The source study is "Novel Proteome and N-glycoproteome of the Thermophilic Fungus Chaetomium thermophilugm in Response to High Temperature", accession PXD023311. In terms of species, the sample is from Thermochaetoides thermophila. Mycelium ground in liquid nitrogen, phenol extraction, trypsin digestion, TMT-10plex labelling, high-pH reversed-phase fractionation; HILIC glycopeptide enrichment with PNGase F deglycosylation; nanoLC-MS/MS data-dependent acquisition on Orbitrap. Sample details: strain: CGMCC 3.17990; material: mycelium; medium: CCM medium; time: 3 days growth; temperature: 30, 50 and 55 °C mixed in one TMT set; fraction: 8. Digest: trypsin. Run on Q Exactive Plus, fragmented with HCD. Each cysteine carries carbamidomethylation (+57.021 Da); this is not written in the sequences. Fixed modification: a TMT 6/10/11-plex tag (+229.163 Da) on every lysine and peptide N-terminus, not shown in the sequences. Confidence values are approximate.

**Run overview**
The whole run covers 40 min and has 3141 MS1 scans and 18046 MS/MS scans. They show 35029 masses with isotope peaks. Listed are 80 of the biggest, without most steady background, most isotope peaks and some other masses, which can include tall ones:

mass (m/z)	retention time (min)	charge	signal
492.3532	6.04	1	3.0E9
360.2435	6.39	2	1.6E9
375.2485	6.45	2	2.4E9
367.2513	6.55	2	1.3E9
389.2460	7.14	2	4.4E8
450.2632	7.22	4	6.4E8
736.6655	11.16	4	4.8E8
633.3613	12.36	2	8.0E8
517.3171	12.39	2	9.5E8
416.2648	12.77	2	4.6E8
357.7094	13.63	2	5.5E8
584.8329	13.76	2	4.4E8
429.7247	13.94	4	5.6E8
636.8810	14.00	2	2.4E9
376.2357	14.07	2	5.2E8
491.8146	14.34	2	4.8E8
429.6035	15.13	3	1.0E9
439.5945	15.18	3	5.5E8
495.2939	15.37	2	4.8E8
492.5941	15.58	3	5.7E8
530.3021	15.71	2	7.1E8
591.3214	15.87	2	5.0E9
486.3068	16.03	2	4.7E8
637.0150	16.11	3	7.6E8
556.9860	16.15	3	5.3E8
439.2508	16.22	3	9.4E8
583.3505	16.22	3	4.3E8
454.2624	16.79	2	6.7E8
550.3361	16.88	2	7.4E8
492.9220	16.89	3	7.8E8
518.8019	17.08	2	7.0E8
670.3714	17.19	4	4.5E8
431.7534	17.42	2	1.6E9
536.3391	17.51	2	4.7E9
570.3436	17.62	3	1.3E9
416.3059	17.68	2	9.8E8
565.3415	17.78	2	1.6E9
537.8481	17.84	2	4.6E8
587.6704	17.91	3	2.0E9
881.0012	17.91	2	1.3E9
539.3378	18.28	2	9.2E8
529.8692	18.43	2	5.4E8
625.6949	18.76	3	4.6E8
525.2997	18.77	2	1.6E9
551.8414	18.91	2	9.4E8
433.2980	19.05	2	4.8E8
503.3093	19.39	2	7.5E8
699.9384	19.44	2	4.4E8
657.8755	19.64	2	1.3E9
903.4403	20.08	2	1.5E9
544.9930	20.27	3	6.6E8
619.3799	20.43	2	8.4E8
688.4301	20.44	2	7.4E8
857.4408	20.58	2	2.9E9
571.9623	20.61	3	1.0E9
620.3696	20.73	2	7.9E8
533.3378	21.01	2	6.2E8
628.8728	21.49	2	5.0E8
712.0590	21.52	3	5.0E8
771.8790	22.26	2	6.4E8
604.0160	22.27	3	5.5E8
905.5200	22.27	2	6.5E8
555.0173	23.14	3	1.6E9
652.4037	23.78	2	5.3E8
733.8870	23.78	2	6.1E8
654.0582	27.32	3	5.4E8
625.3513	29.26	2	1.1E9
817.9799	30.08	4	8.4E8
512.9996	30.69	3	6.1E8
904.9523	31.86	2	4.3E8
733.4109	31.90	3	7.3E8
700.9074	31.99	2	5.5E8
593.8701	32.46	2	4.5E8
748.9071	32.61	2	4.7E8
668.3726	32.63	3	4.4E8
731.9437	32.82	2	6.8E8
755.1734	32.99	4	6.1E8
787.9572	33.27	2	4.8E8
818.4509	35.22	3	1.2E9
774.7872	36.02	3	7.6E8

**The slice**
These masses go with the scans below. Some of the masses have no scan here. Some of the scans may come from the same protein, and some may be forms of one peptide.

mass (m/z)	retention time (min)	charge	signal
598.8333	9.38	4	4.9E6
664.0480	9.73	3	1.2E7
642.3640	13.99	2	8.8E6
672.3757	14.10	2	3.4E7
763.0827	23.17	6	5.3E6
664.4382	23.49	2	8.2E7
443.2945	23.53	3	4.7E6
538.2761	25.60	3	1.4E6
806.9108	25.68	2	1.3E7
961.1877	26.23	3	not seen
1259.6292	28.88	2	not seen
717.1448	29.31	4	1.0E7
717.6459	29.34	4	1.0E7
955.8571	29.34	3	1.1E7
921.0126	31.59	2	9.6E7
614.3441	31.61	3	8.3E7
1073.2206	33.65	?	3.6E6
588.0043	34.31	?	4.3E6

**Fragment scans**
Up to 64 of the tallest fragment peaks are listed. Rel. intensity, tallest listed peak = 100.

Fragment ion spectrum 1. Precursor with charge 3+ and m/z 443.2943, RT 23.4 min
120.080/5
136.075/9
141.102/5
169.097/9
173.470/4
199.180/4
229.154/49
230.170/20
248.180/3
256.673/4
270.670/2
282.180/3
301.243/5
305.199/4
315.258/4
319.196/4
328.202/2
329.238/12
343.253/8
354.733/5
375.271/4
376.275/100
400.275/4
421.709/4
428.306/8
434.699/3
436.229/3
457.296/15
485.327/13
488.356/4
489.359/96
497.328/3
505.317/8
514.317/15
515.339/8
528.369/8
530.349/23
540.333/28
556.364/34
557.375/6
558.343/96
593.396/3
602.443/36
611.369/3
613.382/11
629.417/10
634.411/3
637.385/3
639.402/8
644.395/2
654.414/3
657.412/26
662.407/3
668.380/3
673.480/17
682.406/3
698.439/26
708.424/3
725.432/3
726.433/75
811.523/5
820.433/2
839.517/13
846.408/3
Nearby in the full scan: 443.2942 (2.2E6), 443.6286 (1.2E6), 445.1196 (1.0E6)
Proposed peptides:
#1 IGGTPALLK, 99%
Protein: dihydroxy-acid dehydratase (CTHT_0068400, G0SH22, Chaetomium thermophilum)
Marked peaks: y1 +K at 376.275 | y2 +L at 489.359 | y3 +L at 602.443 | y4 +A at 673.480 | b1 +I at 343.253 | b2 +G at 400.275 | b3 +G at 457.296 | b4 +T at 558.343 | b6 +PA at 726.433 | b7 +L at 839.517 | b4-H2O at 540.333 | b5-H2O at 637.385 | b6-H2O at 708.424 | a1 at 315.258 | a4 at 530.349 | a6 at 698.439 | a7 at 811.523 | int PA-CO at 141.102 | int PA at 169.097 | int PAL at 282.180 | whole tag at 230.170

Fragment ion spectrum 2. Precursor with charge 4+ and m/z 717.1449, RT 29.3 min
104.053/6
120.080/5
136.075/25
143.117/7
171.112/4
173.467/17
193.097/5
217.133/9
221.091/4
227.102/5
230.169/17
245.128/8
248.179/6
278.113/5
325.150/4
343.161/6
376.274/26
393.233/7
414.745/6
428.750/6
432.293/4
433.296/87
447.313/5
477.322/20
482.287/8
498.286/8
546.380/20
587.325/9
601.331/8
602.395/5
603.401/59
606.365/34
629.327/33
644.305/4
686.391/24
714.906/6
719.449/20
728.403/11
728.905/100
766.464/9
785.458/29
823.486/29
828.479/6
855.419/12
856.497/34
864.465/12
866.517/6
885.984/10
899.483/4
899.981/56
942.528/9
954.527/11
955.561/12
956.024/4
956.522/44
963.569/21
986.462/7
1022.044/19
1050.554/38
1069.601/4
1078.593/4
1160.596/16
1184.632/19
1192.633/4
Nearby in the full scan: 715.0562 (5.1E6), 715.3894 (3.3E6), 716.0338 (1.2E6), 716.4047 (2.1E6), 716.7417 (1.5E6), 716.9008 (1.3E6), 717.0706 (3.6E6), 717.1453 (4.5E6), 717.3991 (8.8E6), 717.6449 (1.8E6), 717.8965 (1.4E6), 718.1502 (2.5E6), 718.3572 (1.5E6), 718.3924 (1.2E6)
Proposed peptides:
#1 GGPGMPEMLKPSSAIMGYGLGK, 99%
Protein: dihydroxy-acid dehydratase (CTHT_0068400, G0SH22, Chaetomium thermophilum)
Marked peaks: y1 +K at 376.274 | y2 +G at 433.296 | y3 +L at 546.380 | y4 +G at 603.401 | y5 +Y at 766.464 | y6 +G at 823.486 | y7 +M at 954.527 | b4 at 498.286 | b5 +M at 629.327 | b7 +PE at 855.419 | b8 +M at 986.462 | b10^2 +LK at 728.905 | b13^2 +PSS at 864.465 | b14^2 +A at 899.981 | b15^2 +I at 956.522 | b16^2 +M at 1022.044 | b17^2 +G at 1050.554 | b19^2 +YG at 1160.596 | a5 at 601.331 | int GL-CO at 143.117 | int GL at 171.112 | int GY-CO at 193.097 | int GY at 221.091 | int PE at 227.102 | int GYG at 278.113 | int PSSA at 343.161 | int PEMLK at 828.479 | imm M at 104.053 | imm Y at 136.075 | whole tag at 230.169

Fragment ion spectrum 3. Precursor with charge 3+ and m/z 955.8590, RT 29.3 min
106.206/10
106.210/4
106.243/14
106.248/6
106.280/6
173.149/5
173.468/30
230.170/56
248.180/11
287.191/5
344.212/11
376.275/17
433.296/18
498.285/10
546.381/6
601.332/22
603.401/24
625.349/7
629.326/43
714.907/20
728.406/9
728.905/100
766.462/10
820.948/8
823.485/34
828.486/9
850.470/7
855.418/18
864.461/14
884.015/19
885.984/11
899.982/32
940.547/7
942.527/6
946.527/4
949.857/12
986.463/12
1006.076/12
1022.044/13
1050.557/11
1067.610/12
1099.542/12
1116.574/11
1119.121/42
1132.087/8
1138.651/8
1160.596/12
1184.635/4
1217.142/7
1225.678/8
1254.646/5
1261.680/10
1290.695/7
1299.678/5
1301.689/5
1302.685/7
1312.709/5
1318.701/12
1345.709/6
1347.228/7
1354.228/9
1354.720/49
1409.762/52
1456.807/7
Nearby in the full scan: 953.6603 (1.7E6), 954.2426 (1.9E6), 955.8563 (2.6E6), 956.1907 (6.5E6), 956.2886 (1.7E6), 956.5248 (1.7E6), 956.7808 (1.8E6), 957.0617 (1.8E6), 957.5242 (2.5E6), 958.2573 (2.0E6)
Same neutral mass as scan 2, at another charge and at about the same time. The peaks in common include that scan's b17^2, b19^2, y1, y2, y3, y4, y5 and y6.
Proposed peptides:
#1 GGPGMPEMLKPSSAIMGYGLGK, 99%
Protein: dihydroxy-acid dehydratase (CTHT_0068400, G0SH22, Chaetomium thermophilum)
Marked peaks: y1 +K at 376.275 | y2 +G at 433.296 | y3 +L at 546.381 | y4 +G at 603.401 | y5 +Y at 766.462 | y6 +G at 823.485 | y8 +IM at 1067.610 | y9 +A at 1138.651 | y10 +S at 1225.678 | y11 +S at 1312.709 | y12 +P at 1409.762 | y13^2 +K at 884.015 | y14^2 +L at 940.547 | y15^2 +M at 1006.076 | y17^2 +PE at 1119.121 | y18^2 +M at 1184.635 | y20^2 +PG at 1261.680 | b1 +G at 287.191 | b2 +G at 344.212 | b4 +PG at 498.285 | b5 +M at 629.326 | b7 +PE at 855.418 | b8 +M at 986.463 | b9 +L at 1099.542 | b10 +K at 1456.807 | b10^2 at 728.905 | b12^2 +PS at 820.948 | b13^2 +S at 864.461 | b14^2 +A at 899.982 | b16^2 +IM at 1022.044 | b17^2 +G at 1050.557 | b18^2 +Y at 1132.087 | b19^2 +G at 1160.596 | b20^2 +L at 1217.142 | a5 at 601.332 | parent-H2O^3 at 949.857 | int PEMLK at 828.486 | whole tag at 230.170

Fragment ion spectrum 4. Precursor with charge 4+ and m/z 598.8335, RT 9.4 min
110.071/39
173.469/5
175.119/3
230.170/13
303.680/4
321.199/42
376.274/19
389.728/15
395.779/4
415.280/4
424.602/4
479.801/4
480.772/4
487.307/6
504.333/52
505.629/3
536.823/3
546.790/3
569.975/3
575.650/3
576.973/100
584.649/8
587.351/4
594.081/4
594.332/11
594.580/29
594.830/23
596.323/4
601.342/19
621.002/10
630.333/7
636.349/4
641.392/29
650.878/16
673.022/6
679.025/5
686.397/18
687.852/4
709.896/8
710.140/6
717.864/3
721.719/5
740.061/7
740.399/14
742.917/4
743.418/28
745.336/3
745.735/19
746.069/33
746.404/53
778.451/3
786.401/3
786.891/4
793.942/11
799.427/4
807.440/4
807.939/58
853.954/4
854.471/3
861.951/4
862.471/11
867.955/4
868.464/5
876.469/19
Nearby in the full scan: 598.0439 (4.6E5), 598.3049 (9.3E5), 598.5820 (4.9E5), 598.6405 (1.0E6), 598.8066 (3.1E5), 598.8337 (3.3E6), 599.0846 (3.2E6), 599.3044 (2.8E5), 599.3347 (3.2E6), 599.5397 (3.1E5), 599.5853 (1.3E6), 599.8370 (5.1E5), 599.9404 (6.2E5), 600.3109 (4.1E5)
Proposed peptides:
#1 LKEENEVANEHHQK, 99%
Protein: Uncharacterized protein (CTHT_0043130, G0SAQ6, Chaetomium thermophilum)
Marked peaks: y1 +K at 376.274 | y2 +Q at 504.333 | y3 +H at 641.392 | y3^2 at 321.199 | y4 +H at 778.451 | y4^2 at 389.728 | y7^2 +ANE at 546.790 | y8^2 +V at 596.323 | y10^2 +NE at 717.864 | b3^2 +LKE at 415.280 | b4^2 +E at 479.801 | b5^2 +N at 536.823 | b6^2 +E at 601.342 | b7^2 +V at 650.878 | b8^2 +A at 686.397 | b9^2 +N at 743.418 | b10^2 +E at 807.939 | b11^2 +H at 876.469 | b11^3 at 584.649 | b12^3 +H at 630.333 | b13^3 +Q at 673.022 | y2-NH3 at 487.307 | b10-NH3^2 at 799.427 | b11-NH3^2 at 867.955 | parent-H2O^4 at 594.332 | parent-NH3^4 at 594.580 | imm H at 110.071 | whole tag at 230.170 | parent-NH3^4 13C at 594.830

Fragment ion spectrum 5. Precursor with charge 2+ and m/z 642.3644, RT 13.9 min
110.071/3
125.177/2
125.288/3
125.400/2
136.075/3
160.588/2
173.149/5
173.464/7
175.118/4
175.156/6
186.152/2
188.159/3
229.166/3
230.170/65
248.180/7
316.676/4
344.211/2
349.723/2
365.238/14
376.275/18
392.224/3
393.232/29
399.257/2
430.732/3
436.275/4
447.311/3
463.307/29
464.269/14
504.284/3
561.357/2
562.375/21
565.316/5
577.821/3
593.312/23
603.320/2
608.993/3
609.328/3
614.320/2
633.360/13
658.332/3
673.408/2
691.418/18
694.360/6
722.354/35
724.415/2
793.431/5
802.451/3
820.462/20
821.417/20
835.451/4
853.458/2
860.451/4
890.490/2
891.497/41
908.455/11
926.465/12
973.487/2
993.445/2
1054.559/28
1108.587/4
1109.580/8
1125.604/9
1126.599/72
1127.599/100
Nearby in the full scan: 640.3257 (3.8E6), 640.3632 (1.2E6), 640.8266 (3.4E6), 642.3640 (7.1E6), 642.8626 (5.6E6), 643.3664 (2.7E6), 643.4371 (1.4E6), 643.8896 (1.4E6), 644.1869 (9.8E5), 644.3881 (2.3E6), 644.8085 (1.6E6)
Proposed peptides:
#1 YAEEVSK, 99%
Protein: Uncharacterized protein (CTHT_0043130, G0SAQ6, Chaetomium thermophilum)
Marked peaks: y1 +K at 376.275 | y2 +S at 463.307 | y3 +V at 562.375 | y4 +E at 691.418 | y5 +E at 820.462 | y6 +A at 891.497 | b1 +Y at 393.232 | b2 +A at 464.269 | b3 +E at 593.312 | b4 +E at 722.354 | b5 +V at 821.417 | b6 +S at 908.455 | y4-H2O at 673.408 | y5-H2O at 802.451 | a1 at 365.238 | a2 at 436.275 | a3 at 565.316 | a4 at 694.360 | a5 at 793.431 | parent-H2O^2 at 633.360 | imm Y at 136.075 | whole tag at 230.170

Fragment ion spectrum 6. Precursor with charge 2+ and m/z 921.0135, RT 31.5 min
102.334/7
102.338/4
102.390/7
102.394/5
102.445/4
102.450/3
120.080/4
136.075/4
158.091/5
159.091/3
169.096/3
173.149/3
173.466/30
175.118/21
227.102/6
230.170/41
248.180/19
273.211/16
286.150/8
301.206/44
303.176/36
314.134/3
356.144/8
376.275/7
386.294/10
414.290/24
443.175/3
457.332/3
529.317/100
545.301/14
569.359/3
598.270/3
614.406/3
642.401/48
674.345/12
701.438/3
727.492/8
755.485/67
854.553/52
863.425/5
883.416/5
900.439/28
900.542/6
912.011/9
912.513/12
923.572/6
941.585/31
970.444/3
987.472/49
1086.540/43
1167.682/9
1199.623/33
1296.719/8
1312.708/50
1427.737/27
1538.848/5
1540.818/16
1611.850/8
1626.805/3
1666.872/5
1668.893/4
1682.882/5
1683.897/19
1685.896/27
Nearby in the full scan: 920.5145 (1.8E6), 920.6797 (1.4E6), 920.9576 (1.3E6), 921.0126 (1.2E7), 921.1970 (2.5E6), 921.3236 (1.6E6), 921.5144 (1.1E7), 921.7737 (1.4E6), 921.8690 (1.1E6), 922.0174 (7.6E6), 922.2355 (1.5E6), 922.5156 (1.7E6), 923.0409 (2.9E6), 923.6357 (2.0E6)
Proposed peptides:
#1 AIDLLVSPEELEQR, 99%
Protein: dihydroxy-acid dehydratase (CTHT_0068400, G0SH22, Chaetomium thermophilum)
Marked peaks: y1 +R at 175.118 | y2 +Q at 303.176 | y4 +LE at 545.301 | y5 +E at 674.345 | y7 +PE at 900.439 | y8 +S at 987.472 | y9 +V at 1086.540 | y10 +L at 1199.623 | y11 +L at 1312.708 | y12 +D at 1427.737 | y13 +I at 1540.818 | b1 +A at 301.206 | b2 +I at 414.290 | b3 +D at 529.317 | b4 +L at 642.401 | b5 +L at 755.485 | b6 +V at 854.553 | b7 +S at 941.585 | b9 +PE at 1167.682 | b10 +E at 1296.719 | b12 +LE at 1538.848 | y1-NH3 at 158.091 | y2-NH3 at 286.150 | y7-NH3 at 883.416 | y8-NH3 at 970.444 | b7-H2O at 923.572 | a1 at 273.211 | a2 at 386.294 | a4 at 614.406 | a5 at 727.492 | parent-H2O^2 at 912.011 | int PE at 227.102 | int SPE at 314.134 | int PEE at 356.144 | int SPEE at 443.175 | int PEELE at 598.270 | whole tag at 230.170 | parent-H2O^2 13C at 912.513

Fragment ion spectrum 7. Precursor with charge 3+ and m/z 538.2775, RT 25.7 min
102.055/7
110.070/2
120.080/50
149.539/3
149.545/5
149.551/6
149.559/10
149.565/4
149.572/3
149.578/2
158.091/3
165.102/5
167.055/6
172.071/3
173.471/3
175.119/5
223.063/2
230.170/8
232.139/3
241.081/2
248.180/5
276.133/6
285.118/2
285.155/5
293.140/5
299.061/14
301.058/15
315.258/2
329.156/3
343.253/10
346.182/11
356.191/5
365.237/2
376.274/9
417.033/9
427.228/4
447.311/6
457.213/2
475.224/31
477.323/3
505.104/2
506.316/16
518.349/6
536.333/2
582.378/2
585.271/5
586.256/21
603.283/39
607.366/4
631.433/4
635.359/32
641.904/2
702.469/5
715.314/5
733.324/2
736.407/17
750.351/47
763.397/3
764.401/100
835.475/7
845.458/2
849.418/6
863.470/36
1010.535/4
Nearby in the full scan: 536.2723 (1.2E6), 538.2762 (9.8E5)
Proposed peptides:
#1 LYEEVFQENGR, 99%
Protein: Methyltransferase-like protein (CTHT_0058360, G0SCT5, Chaetomium thermophilum)
Marked peaks: y1 +R at 175.119 | y2 +G at 232.139 | y3 +N at 346.182 | y4 +E at 475.224 | y5 +Q at 603.283 | y6 +F at 750.351 | y7 +V at 849.418 | b1 +L at 343.253 | b2 +Y at 506.316 | b3 +E at 635.359 | b4 +E at 764.401 | b5 +V at 863.470 | b6 +F at 1010.535 | y1-NH3 at 158.091 | y3-NH3 at 329.156 | y4-H2O at 457.213 | y5-H2O at 585.271 | y5-NH3 at 586.256 | y5-H2O^2 at 293.140 | y6-NH3 at 733.324 | b5-H2O at 845.458 | a1 at 315.258 | a3 at 607.366 | a4 at 736.407 | a5 at 835.475 | int NG at 172.071 | int FQ at 276.133 | imm E at 102.055 | imm F at 120.080 | whole tag at 230.170

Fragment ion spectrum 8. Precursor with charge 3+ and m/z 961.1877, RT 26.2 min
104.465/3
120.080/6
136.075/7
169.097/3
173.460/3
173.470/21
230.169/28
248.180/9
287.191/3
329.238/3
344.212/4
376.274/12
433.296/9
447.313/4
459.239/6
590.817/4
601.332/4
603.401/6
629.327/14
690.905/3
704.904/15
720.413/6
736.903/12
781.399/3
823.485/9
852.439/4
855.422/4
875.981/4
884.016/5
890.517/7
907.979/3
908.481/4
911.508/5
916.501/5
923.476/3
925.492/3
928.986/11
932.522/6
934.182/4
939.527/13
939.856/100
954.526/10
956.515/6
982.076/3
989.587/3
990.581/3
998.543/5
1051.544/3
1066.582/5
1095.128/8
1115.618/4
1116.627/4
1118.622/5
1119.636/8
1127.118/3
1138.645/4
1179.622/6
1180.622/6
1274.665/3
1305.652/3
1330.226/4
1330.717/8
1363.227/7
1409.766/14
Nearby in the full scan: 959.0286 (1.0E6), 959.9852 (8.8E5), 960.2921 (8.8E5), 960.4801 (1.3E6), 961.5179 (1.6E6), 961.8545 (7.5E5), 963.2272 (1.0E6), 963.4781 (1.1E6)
Against scan 3, the neutral mass is about 15.99 Da heavier. Recurring here: scan 3's b7, y1, y2, y4, y6, y9, y12 and y13^2. Moved by the same mass, divided by the ion's charge: scan 3's b10^2 to 736.903, b14^2 to 907.979, y17^2 to 1127.118.
Proposed peptides:
#1 GGPGMPEM[Oxidation]LKPSSAIMGYGLGK, 99%
Protein: dihydroxy-acid dehydratase (CTHT_0068400, G0SH22, Chaetomium thermophilum)
Marked peaks: y1 +K at 376.274 | y2 +G at 433.296 | y4 +GL at 603.401 | y6 +GY at 823.485 | y7 +M at 954.526 | y9 +AI at 1138.645 | y12 +PSS at 1409.766 | y13^2 +K at 884.016 | y17^2 at 1127.118 | b1 +G at 287.191 | b2 +G at 344.212 | b5 +PGM at 629.327 | b7 +PE at 855.422 | b10^2 +M[Oxidation]LK at 736.903 | b14^2 at 907.979 | y17-CH4SO^2 at 1095.128 | b9-CH4SO at 1051.544 | a5 at 601.332 | parent-CH4SO^3 at 939.856 | imm Y at 136.075 | whole tag at 230.169 | b14^2 13C at 908.481

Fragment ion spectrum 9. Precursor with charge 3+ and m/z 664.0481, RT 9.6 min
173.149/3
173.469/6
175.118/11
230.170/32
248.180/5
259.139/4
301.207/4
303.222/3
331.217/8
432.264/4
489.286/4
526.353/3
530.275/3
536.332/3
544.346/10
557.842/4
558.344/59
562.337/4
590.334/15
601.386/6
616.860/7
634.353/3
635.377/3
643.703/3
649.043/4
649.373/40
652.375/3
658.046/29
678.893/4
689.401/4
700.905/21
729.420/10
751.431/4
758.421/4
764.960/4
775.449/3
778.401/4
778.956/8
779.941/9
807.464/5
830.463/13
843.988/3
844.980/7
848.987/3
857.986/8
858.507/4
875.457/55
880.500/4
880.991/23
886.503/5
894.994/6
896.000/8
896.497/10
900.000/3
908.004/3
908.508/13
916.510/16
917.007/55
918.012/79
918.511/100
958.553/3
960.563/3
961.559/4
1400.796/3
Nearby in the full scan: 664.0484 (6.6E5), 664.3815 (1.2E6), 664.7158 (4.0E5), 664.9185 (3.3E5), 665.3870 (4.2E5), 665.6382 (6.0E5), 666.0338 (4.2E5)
Proposed peptides:
#1 TTGTPAKPGSTVGTTR, 99%
Protein: Uncharacterized protein (CTHT_0043130, G0SAQ6, Chaetomium thermophilum)
Marked peaks: y1 +R at 175.118 | y6 at 634.353 | y8 +GS at 778.401 | y9 +P at 875.457 | y10^2 +K at 616.860 | y11^2 +A at 652.375 | y12 +P at 1400.796 | y12^2 at 700.905 | y13^2 +T at 751.431 | y14^2 +G at 779.941 | y15^2 +T at 830.463 | b1 +T at 331.217 | b2 +T at 432.264 | b3 +G at 489.286 | b4 +T at 590.334 | b6 +PA at 758.421 | b7^2 +K at 558.344 | b9^2 +PG at 635.377 | b10^2 +S at 678.893 | b11^2 +T at 729.420 | b12^2 +V at 778.956 | b13^2 +G at 807.464 | b14^2 +T at 857.986 | b15^2 +T at 908.508 | y2-NH3 at 259.139 | b14-H2O^2 at 848.987 | b15-NH3^2 at 900.000 | a1 at 303.222 | a4 at 562.337 | parent-H2O^3 at 658.046 | int PAK at 526.353 | whole tag at 230.170

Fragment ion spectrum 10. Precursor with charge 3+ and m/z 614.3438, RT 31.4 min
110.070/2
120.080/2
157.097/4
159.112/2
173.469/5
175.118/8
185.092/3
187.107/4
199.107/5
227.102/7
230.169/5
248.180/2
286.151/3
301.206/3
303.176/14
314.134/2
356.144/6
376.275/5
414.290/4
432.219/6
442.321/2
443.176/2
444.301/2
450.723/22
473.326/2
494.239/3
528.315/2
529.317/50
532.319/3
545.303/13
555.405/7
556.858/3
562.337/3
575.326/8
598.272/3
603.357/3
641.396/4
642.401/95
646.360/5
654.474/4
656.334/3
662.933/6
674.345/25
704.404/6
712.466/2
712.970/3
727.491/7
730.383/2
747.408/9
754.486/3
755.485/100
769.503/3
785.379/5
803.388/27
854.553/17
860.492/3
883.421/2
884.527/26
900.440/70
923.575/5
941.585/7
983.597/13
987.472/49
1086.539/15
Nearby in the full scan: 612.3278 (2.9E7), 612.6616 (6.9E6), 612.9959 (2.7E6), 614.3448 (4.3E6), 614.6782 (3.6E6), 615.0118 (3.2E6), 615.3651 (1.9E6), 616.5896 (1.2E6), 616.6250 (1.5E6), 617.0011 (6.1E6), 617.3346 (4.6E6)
The same neutral mass as scan 6, in a different charge state and at about the same time. Shared peaks include that scan's b7, y1, y2, y4, y5, y7, y8 and y9.
Proposed peptides:
#1 AIDLLVSPEELEQR, 99%
Protein: dihydroxy-acid dehydratase (CTHT_0068400, G0SH22, Chaetomium thermophilum)
Marked peaks: y1 +R at 175.118 | y2 +Q at 303.176 | y3 +E at 432.219 | y4 +L at 545.303 | y5 +E at 674.345 | y6 +E at 803.388 | y7 +P at 900.440 | y7^2 at 450.723 | y8 +S at 987.472 | y8^2 at 494.239 | y9 +V at 1086.539 | b1 +A at 301.206 | b2 +I at 414.290 | b3 +D at 529.317 | b4 +L at 642.401 | b5 +L at 755.485 | b6 +V at 854.553 | b7 +S at 941.585 | y2-NH3 at 286.151 | y5-H2O at 656.334 | y6-H2O at 785.379 | y7-NH3 at 883.421 | b7-H2O at 923.575 | a5 at 727.491 | int SP-CO at 157.097 | int VS-CO at 159.112 | int SP at 185.092 | int VS at 187.107 | int PE-CO at 199.107 | int PE at 227.102 | int SPE at 314.134 | int PEE at 356.144 | int SPEE at 443.176 | int PEELE at 598.272 | whole tag at 230.169

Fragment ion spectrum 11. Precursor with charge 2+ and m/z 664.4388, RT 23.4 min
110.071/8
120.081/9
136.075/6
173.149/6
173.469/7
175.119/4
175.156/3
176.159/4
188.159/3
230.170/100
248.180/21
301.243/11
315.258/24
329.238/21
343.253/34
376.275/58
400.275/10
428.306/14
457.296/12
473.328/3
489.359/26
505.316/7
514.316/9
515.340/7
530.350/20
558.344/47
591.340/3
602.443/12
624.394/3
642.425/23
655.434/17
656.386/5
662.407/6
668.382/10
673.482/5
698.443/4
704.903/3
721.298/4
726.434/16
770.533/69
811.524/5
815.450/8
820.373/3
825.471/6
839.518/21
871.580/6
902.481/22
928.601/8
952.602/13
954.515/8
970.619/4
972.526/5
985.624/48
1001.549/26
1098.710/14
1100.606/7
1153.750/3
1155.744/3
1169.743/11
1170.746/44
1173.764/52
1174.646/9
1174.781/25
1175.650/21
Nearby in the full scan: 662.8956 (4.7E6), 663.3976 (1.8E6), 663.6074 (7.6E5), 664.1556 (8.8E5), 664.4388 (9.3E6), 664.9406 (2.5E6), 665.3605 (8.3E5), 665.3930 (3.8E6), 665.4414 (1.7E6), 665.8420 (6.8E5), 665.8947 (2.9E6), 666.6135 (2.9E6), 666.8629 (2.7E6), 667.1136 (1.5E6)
Same neutral mass as scan 1, at another charge and at about the same time. Recurring here: that scan's b3, b4, b6, b7, y1, y2, y3 and y4.
Proposed peptides:
#1 IGGTPALLK, 99%
Protein: dihydroxy-acid dehydratase (CTHT_0068400, G0SH22, Chaetomium thermophilum)
Marked peaks: y1 +K at 376.275 | y2 +L at 489.359 | y3 +L at 602.443 | y4 +A at 673.482 | y5 +P at 770.533 | y6 +T at 871.580 | y7 +G at 928.601 | y8 +G at 985.624 | b1 +I at 343.253 | b2 +G at 400.275 | b3 +G at 457.296 | b4 +T at 558.344 | b6 +PA at 726.434 | b7 +L at 839.518 | b8 +L at 952.602 | a1 at 315.258 | a4 at 530.350 | a6 at 698.443 | a7 at 811.524 | parent-H2O^2 at 655.434 | whole tag at 230.170

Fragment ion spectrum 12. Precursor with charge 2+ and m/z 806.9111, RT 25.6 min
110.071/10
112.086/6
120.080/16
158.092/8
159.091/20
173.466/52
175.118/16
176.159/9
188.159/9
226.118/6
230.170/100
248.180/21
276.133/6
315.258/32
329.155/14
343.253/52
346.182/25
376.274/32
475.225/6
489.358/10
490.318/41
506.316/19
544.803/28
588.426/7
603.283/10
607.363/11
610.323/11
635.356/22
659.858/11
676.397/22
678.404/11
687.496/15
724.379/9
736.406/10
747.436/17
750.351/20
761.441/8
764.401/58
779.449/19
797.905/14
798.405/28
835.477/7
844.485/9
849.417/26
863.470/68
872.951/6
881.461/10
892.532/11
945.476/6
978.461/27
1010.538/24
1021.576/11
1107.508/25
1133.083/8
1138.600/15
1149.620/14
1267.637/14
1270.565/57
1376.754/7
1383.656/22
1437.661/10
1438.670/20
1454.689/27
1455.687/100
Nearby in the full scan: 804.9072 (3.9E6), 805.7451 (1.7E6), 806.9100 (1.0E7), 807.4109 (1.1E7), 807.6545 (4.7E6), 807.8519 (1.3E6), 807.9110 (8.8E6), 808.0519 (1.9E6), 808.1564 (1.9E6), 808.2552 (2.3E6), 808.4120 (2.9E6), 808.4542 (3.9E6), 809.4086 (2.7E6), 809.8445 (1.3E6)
The same neutral mass as scan 7, in a different charge state and at about the same time. Recurring here: scan 7's b5, b6, y1, y3, y4, y5, y6 and y7.
Proposed peptides:
#1 LYEEVFQENGR, 99%
Protein: Methyltransferase-like protein (CTHT_0058360, G0SCT5, Chaetomium thermophilum)
Marked peaks: y1 +R at 175.118 | y3 +NG at 346.182 | y4 +E at 475.225 | y5 +Q at 603.283 | y6 +F at 750.351 | y7 +V at 849.417 | y8 +E at 978.461 | y9 +E at 1107.508 | y10 +Y at 1270.565 | b1 +L at 343.253 | b2 +Y at 506.316 | b3 +E at 635.356 | b4 +E at 764.401 | b5 +V at 863.470 | b6 +F at 1010.538 | b7 +Q at 1138.600 | b8 +E at 1267.637 | y1-NH3 at 158.092 | y3-NH3 at 329.155 | a1 at 315.258 | a3 at 607.363 | a4 at 736.406 | a5 at 835.477 | parent-H2O^2 at 797.905 | int FQ at 276.133 | imm R-NH3 at 112.086 | imm F at 120.080 | whole tag at 230.170

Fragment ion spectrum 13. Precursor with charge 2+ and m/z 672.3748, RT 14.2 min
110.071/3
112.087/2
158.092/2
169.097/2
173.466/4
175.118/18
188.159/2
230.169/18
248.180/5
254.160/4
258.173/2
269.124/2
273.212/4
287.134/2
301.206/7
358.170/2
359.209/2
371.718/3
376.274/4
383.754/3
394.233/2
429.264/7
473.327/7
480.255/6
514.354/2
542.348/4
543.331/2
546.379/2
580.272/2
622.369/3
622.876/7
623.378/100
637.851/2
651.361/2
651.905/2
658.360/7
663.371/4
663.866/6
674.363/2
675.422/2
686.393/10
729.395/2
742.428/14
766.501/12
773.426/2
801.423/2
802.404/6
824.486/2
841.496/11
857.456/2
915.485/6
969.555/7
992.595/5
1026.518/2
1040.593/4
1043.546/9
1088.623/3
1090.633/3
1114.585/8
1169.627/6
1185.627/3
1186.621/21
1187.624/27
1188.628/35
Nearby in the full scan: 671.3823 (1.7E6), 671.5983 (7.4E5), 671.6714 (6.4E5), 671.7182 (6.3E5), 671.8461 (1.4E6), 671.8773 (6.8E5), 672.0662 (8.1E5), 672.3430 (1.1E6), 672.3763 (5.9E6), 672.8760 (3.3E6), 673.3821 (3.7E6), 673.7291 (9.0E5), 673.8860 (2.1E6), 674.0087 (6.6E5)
Proposed peptides:
#1 AQLEAVQAER, 99%
Protein: Uncharacterized protein (CTHT_0043130, G0SAQ6, Chaetomium thermophilum)
Marked peaks: y1 +R at 175.118 | y7 at 802.404 | y8 +L at 915.485 | y9 +Q at 1043.546 | b1 +A at 301.206 | b2 +Q at 429.264 | b3 +L at 542.348 | b5 +EA at 742.428 | b6 +V at 841.496 | b7 +Q at 969.555 | b8 +A at 1040.593 | b9 +E at 1169.627 | y1-NH3 at 158.092 | y2-NH3 at 287.134 | y3-NH3 at 358.170 | y9-NH3 at 1026.518 | a1 at 273.212 | a3 at 514.354 | parent-H2O^2 at 663.371 | parent-NH3^2 at 663.866 | imm R-NH3 at 112.087 | whole tag at 230.169

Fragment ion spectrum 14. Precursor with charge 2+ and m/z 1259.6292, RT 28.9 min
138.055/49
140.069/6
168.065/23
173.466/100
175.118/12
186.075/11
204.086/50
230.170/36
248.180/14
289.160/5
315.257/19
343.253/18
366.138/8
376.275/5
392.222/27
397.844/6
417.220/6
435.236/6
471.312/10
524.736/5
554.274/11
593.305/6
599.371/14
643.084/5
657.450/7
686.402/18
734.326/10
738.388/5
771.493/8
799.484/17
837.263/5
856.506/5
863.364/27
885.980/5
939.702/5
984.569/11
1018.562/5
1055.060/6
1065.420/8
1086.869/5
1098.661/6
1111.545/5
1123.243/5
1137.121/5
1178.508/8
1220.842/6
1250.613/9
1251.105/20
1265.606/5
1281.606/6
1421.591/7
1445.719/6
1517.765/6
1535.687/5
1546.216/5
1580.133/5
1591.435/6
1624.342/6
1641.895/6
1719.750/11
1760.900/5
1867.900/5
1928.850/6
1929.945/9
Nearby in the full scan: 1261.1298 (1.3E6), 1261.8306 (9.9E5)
Proposed peptides:
#1 IQQSIGQLNELSDEMGEQNR, 90%
Protein: Uncharacterized protein (CTHT_0043130, G0SAQ6, Chaetomium thermophilum)
Marked peaks: y1 +R at 175.118 | y2 +N at 289.160 | y3 +Q at 417.220 | y6 +MGE at 734.326 | y7 +E at 863.364 | y9 +SD at 1065.420 | y10 +L at 1178.508 | y12 +NE at 1421.591 | y15 +GQL at 1719.750 | b1 +I at 343.253 | b2 +Q at 471.312 | b3 +Q at 599.371 | b4 +S at 686.402 | b5 +I at 799.484 | b6 +G at 856.506 | b7 +Q at 984.569 | a1 at 315.257 | a5 at 771.493 | parent-H2O^2 at 1250.613 | parent-NH3^2 at 1251.105 | whole tag at 230.170

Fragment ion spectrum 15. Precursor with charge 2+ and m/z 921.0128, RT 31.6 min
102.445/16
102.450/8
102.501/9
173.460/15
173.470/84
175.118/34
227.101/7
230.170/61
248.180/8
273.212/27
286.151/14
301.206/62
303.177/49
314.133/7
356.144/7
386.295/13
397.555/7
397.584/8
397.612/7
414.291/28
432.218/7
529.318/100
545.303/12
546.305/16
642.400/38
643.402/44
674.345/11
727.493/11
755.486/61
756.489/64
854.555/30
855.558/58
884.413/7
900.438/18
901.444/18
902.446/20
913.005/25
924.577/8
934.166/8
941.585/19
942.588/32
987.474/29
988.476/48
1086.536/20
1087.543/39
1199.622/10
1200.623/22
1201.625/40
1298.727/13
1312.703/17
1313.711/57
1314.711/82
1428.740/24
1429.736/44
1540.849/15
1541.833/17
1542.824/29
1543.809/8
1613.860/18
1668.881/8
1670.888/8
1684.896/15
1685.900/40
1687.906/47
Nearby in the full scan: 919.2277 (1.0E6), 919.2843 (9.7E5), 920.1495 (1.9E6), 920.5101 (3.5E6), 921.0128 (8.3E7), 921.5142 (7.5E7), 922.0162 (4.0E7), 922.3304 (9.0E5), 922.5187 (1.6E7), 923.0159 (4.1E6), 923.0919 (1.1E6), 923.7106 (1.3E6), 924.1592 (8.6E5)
The same precursor as scan 6 and at about the same time. The peaks in common include scan 6's y2, y4, y5, y7, y8, y9, y10 and y11.
Proposed peptides:
#1 AIDLLVSPEELEQR, 99%
Protein: dihydroxy-acid dehydratase (CTHT_0068400, G0SH22, Chaetomium thermophilum)
Marked peaks: y1 +R at 175.118 | y2 +Q at 303.177 | y3 +E at 432.218 | y4 +L at 545.303 | y5 +E at 674.345 | y7 +PE at 900.438 | y8 +S at 987.474 | y9 +V at 1086.536 | y10 +L at 1199.622 | y11 +L at 1312.703 | b1 +A at 301.206 | b2 +I at 414.291 | b3 +D at 529.318 | b4 +L at 642.400 | b5 +L at 755.486 | b6 +V at 854.555 | b7 +S at 941.585 | y2-NH3 at 286.151 | a1 at 273.212 | a2 at 386.295 | a5 at 727.493 | int SPE at 314.133 | int PEE at 356.144 | whole tag at 230.170 | y7 13C at 901.444 | y7 13C2 at 902.446

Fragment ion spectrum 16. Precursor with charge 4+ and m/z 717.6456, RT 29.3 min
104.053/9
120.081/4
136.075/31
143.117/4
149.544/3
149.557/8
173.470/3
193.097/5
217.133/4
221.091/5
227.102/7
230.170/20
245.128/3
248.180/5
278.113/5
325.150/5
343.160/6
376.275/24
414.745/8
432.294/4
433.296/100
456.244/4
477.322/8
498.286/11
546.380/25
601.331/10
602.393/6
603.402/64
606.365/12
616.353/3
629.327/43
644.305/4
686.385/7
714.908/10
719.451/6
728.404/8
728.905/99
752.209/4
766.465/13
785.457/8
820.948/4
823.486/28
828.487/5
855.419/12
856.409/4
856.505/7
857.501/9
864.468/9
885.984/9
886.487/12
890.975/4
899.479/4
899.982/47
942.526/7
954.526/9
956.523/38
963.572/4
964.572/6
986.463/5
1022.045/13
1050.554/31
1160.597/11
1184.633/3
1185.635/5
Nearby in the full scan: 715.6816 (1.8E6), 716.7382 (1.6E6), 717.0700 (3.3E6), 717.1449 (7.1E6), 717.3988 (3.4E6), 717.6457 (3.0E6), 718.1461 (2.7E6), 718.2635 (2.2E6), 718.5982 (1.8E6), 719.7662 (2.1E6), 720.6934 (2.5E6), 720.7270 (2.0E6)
Proposed peptides:
#1 GGPGMPEMLKPSSAIMGYGLGK selected as M+2, 99%
Protein: dihydroxy-acid dehydratase (CTHT_0068400, G0SH22, Chaetomium thermophilum)
Marked peaks: y1 +K at 376.275 | y2 +G at 433.296 | y3 +L at 546.380 | y4 +G at 603.402 | y5 +Y at 766.465 | y6 +G at 823.486 | y7 +M at 954.526 | y18^2 at 1184.633 | b4 at 498.286 | b5 +M at 629.327 | b7 +PE at 855.419 | b8 +M at 986.463 | b10^2 +LK at 728.905 | b12^2 +PS at 820.948 | b13^2 +S at 864.468 | b14^2 +A at 899.982 | b15^2 +I at 956.523 | b16^2 +M at 1022.045 | b17^2 +G at 1050.554 | b19^2 +YG at 1160.597 | b14-H2O^2 at 890.975 | a5 at 601.331 | int GY-CO at 193.097 | int GY at 221.091 | int PE at 227.102 | int GYG at 278.113 | int PSSA at 343.160 | int PSSAI at 456.244 | int MLK at 602.393 | int PEMLK at 828.487 | imm M at 104.053 | imm Y at 136.075 | whole tag at 230.170

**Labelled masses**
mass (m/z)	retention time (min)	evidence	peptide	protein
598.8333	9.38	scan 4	LKEENEVANEHHQK	Uncharacterized protein (G0SAQ6)
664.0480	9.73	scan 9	TTGTPAKPGSTVGTTR	Uncharacterized protein (G0SAQ6)
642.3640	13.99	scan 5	YAEEVSK	Uncharacterized protein (G0SAQ6)
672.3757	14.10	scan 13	AQLEAVQAER	Uncharacterized protein (G0SAQ6)
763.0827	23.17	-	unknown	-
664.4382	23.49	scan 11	IGGTPALLK	dihydroxy-acid dehydratase (G0SH22)
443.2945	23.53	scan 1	IGGTPALLK	dihydroxy-acid dehydratase (G0SH22)
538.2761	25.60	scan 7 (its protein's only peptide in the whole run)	LYEEVFQENGR	Methyltransferase-like protein (G0SCT5) (rests on one peptide)
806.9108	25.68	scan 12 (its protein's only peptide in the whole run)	LYEEVFQENGR	Methyltransferase-like protein (G0SCT5) (rests on one peptide)
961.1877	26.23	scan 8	GGPGMPEM[Oxidation]LKPSSAIMGYGLGK	dihydroxy-acid dehydratase (G0SH22)
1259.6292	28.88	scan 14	IQQSIGQLNELSDEMGEQNR	Uncharacterized protein (G0SAQ6)
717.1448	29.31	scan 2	GGPGMPEMLKPSSAIMGYGLGK	dihydroxy-acid dehydratase (G0SH22)
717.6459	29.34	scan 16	GGPGMPEMLKPSSAIMGYGLGK selected as M+2	dihydroxy-acid dehydratase (G0SH22)
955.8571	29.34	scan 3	GGPGMPEMLKPSSAIMGYGLGK	dihydroxy-acid dehydratase (G0SH22)
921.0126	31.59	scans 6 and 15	AIDLLVSPEELEQR	dihydroxy-acid dehydratase (G0SH22)
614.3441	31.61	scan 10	AIDLLVSPEELEQR	dihydroxy-acid dehydratase (G0SH22)
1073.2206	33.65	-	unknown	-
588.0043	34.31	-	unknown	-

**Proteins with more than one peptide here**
- Scans 1, 2, 3, 6, 8, 10, 11, 15 and 16: 3 peptides of dihydroxy-acid dehydratase (CTHT_0068400, G0SH22, Chaetomium thermophilum). These scans cover residues 361-369, 482-503 and 552-565 of its 605 residues.
- Scans 4, 5, 9, 13 and 14: 5 peptides of Uncharacterized protein (CTHT_0043130, G0SAQ6, Chaetomium thermophilum). These scans cover residues 153-168, 482-491, 659-672, 893-899 and 1251-1270 of its 1294 residues.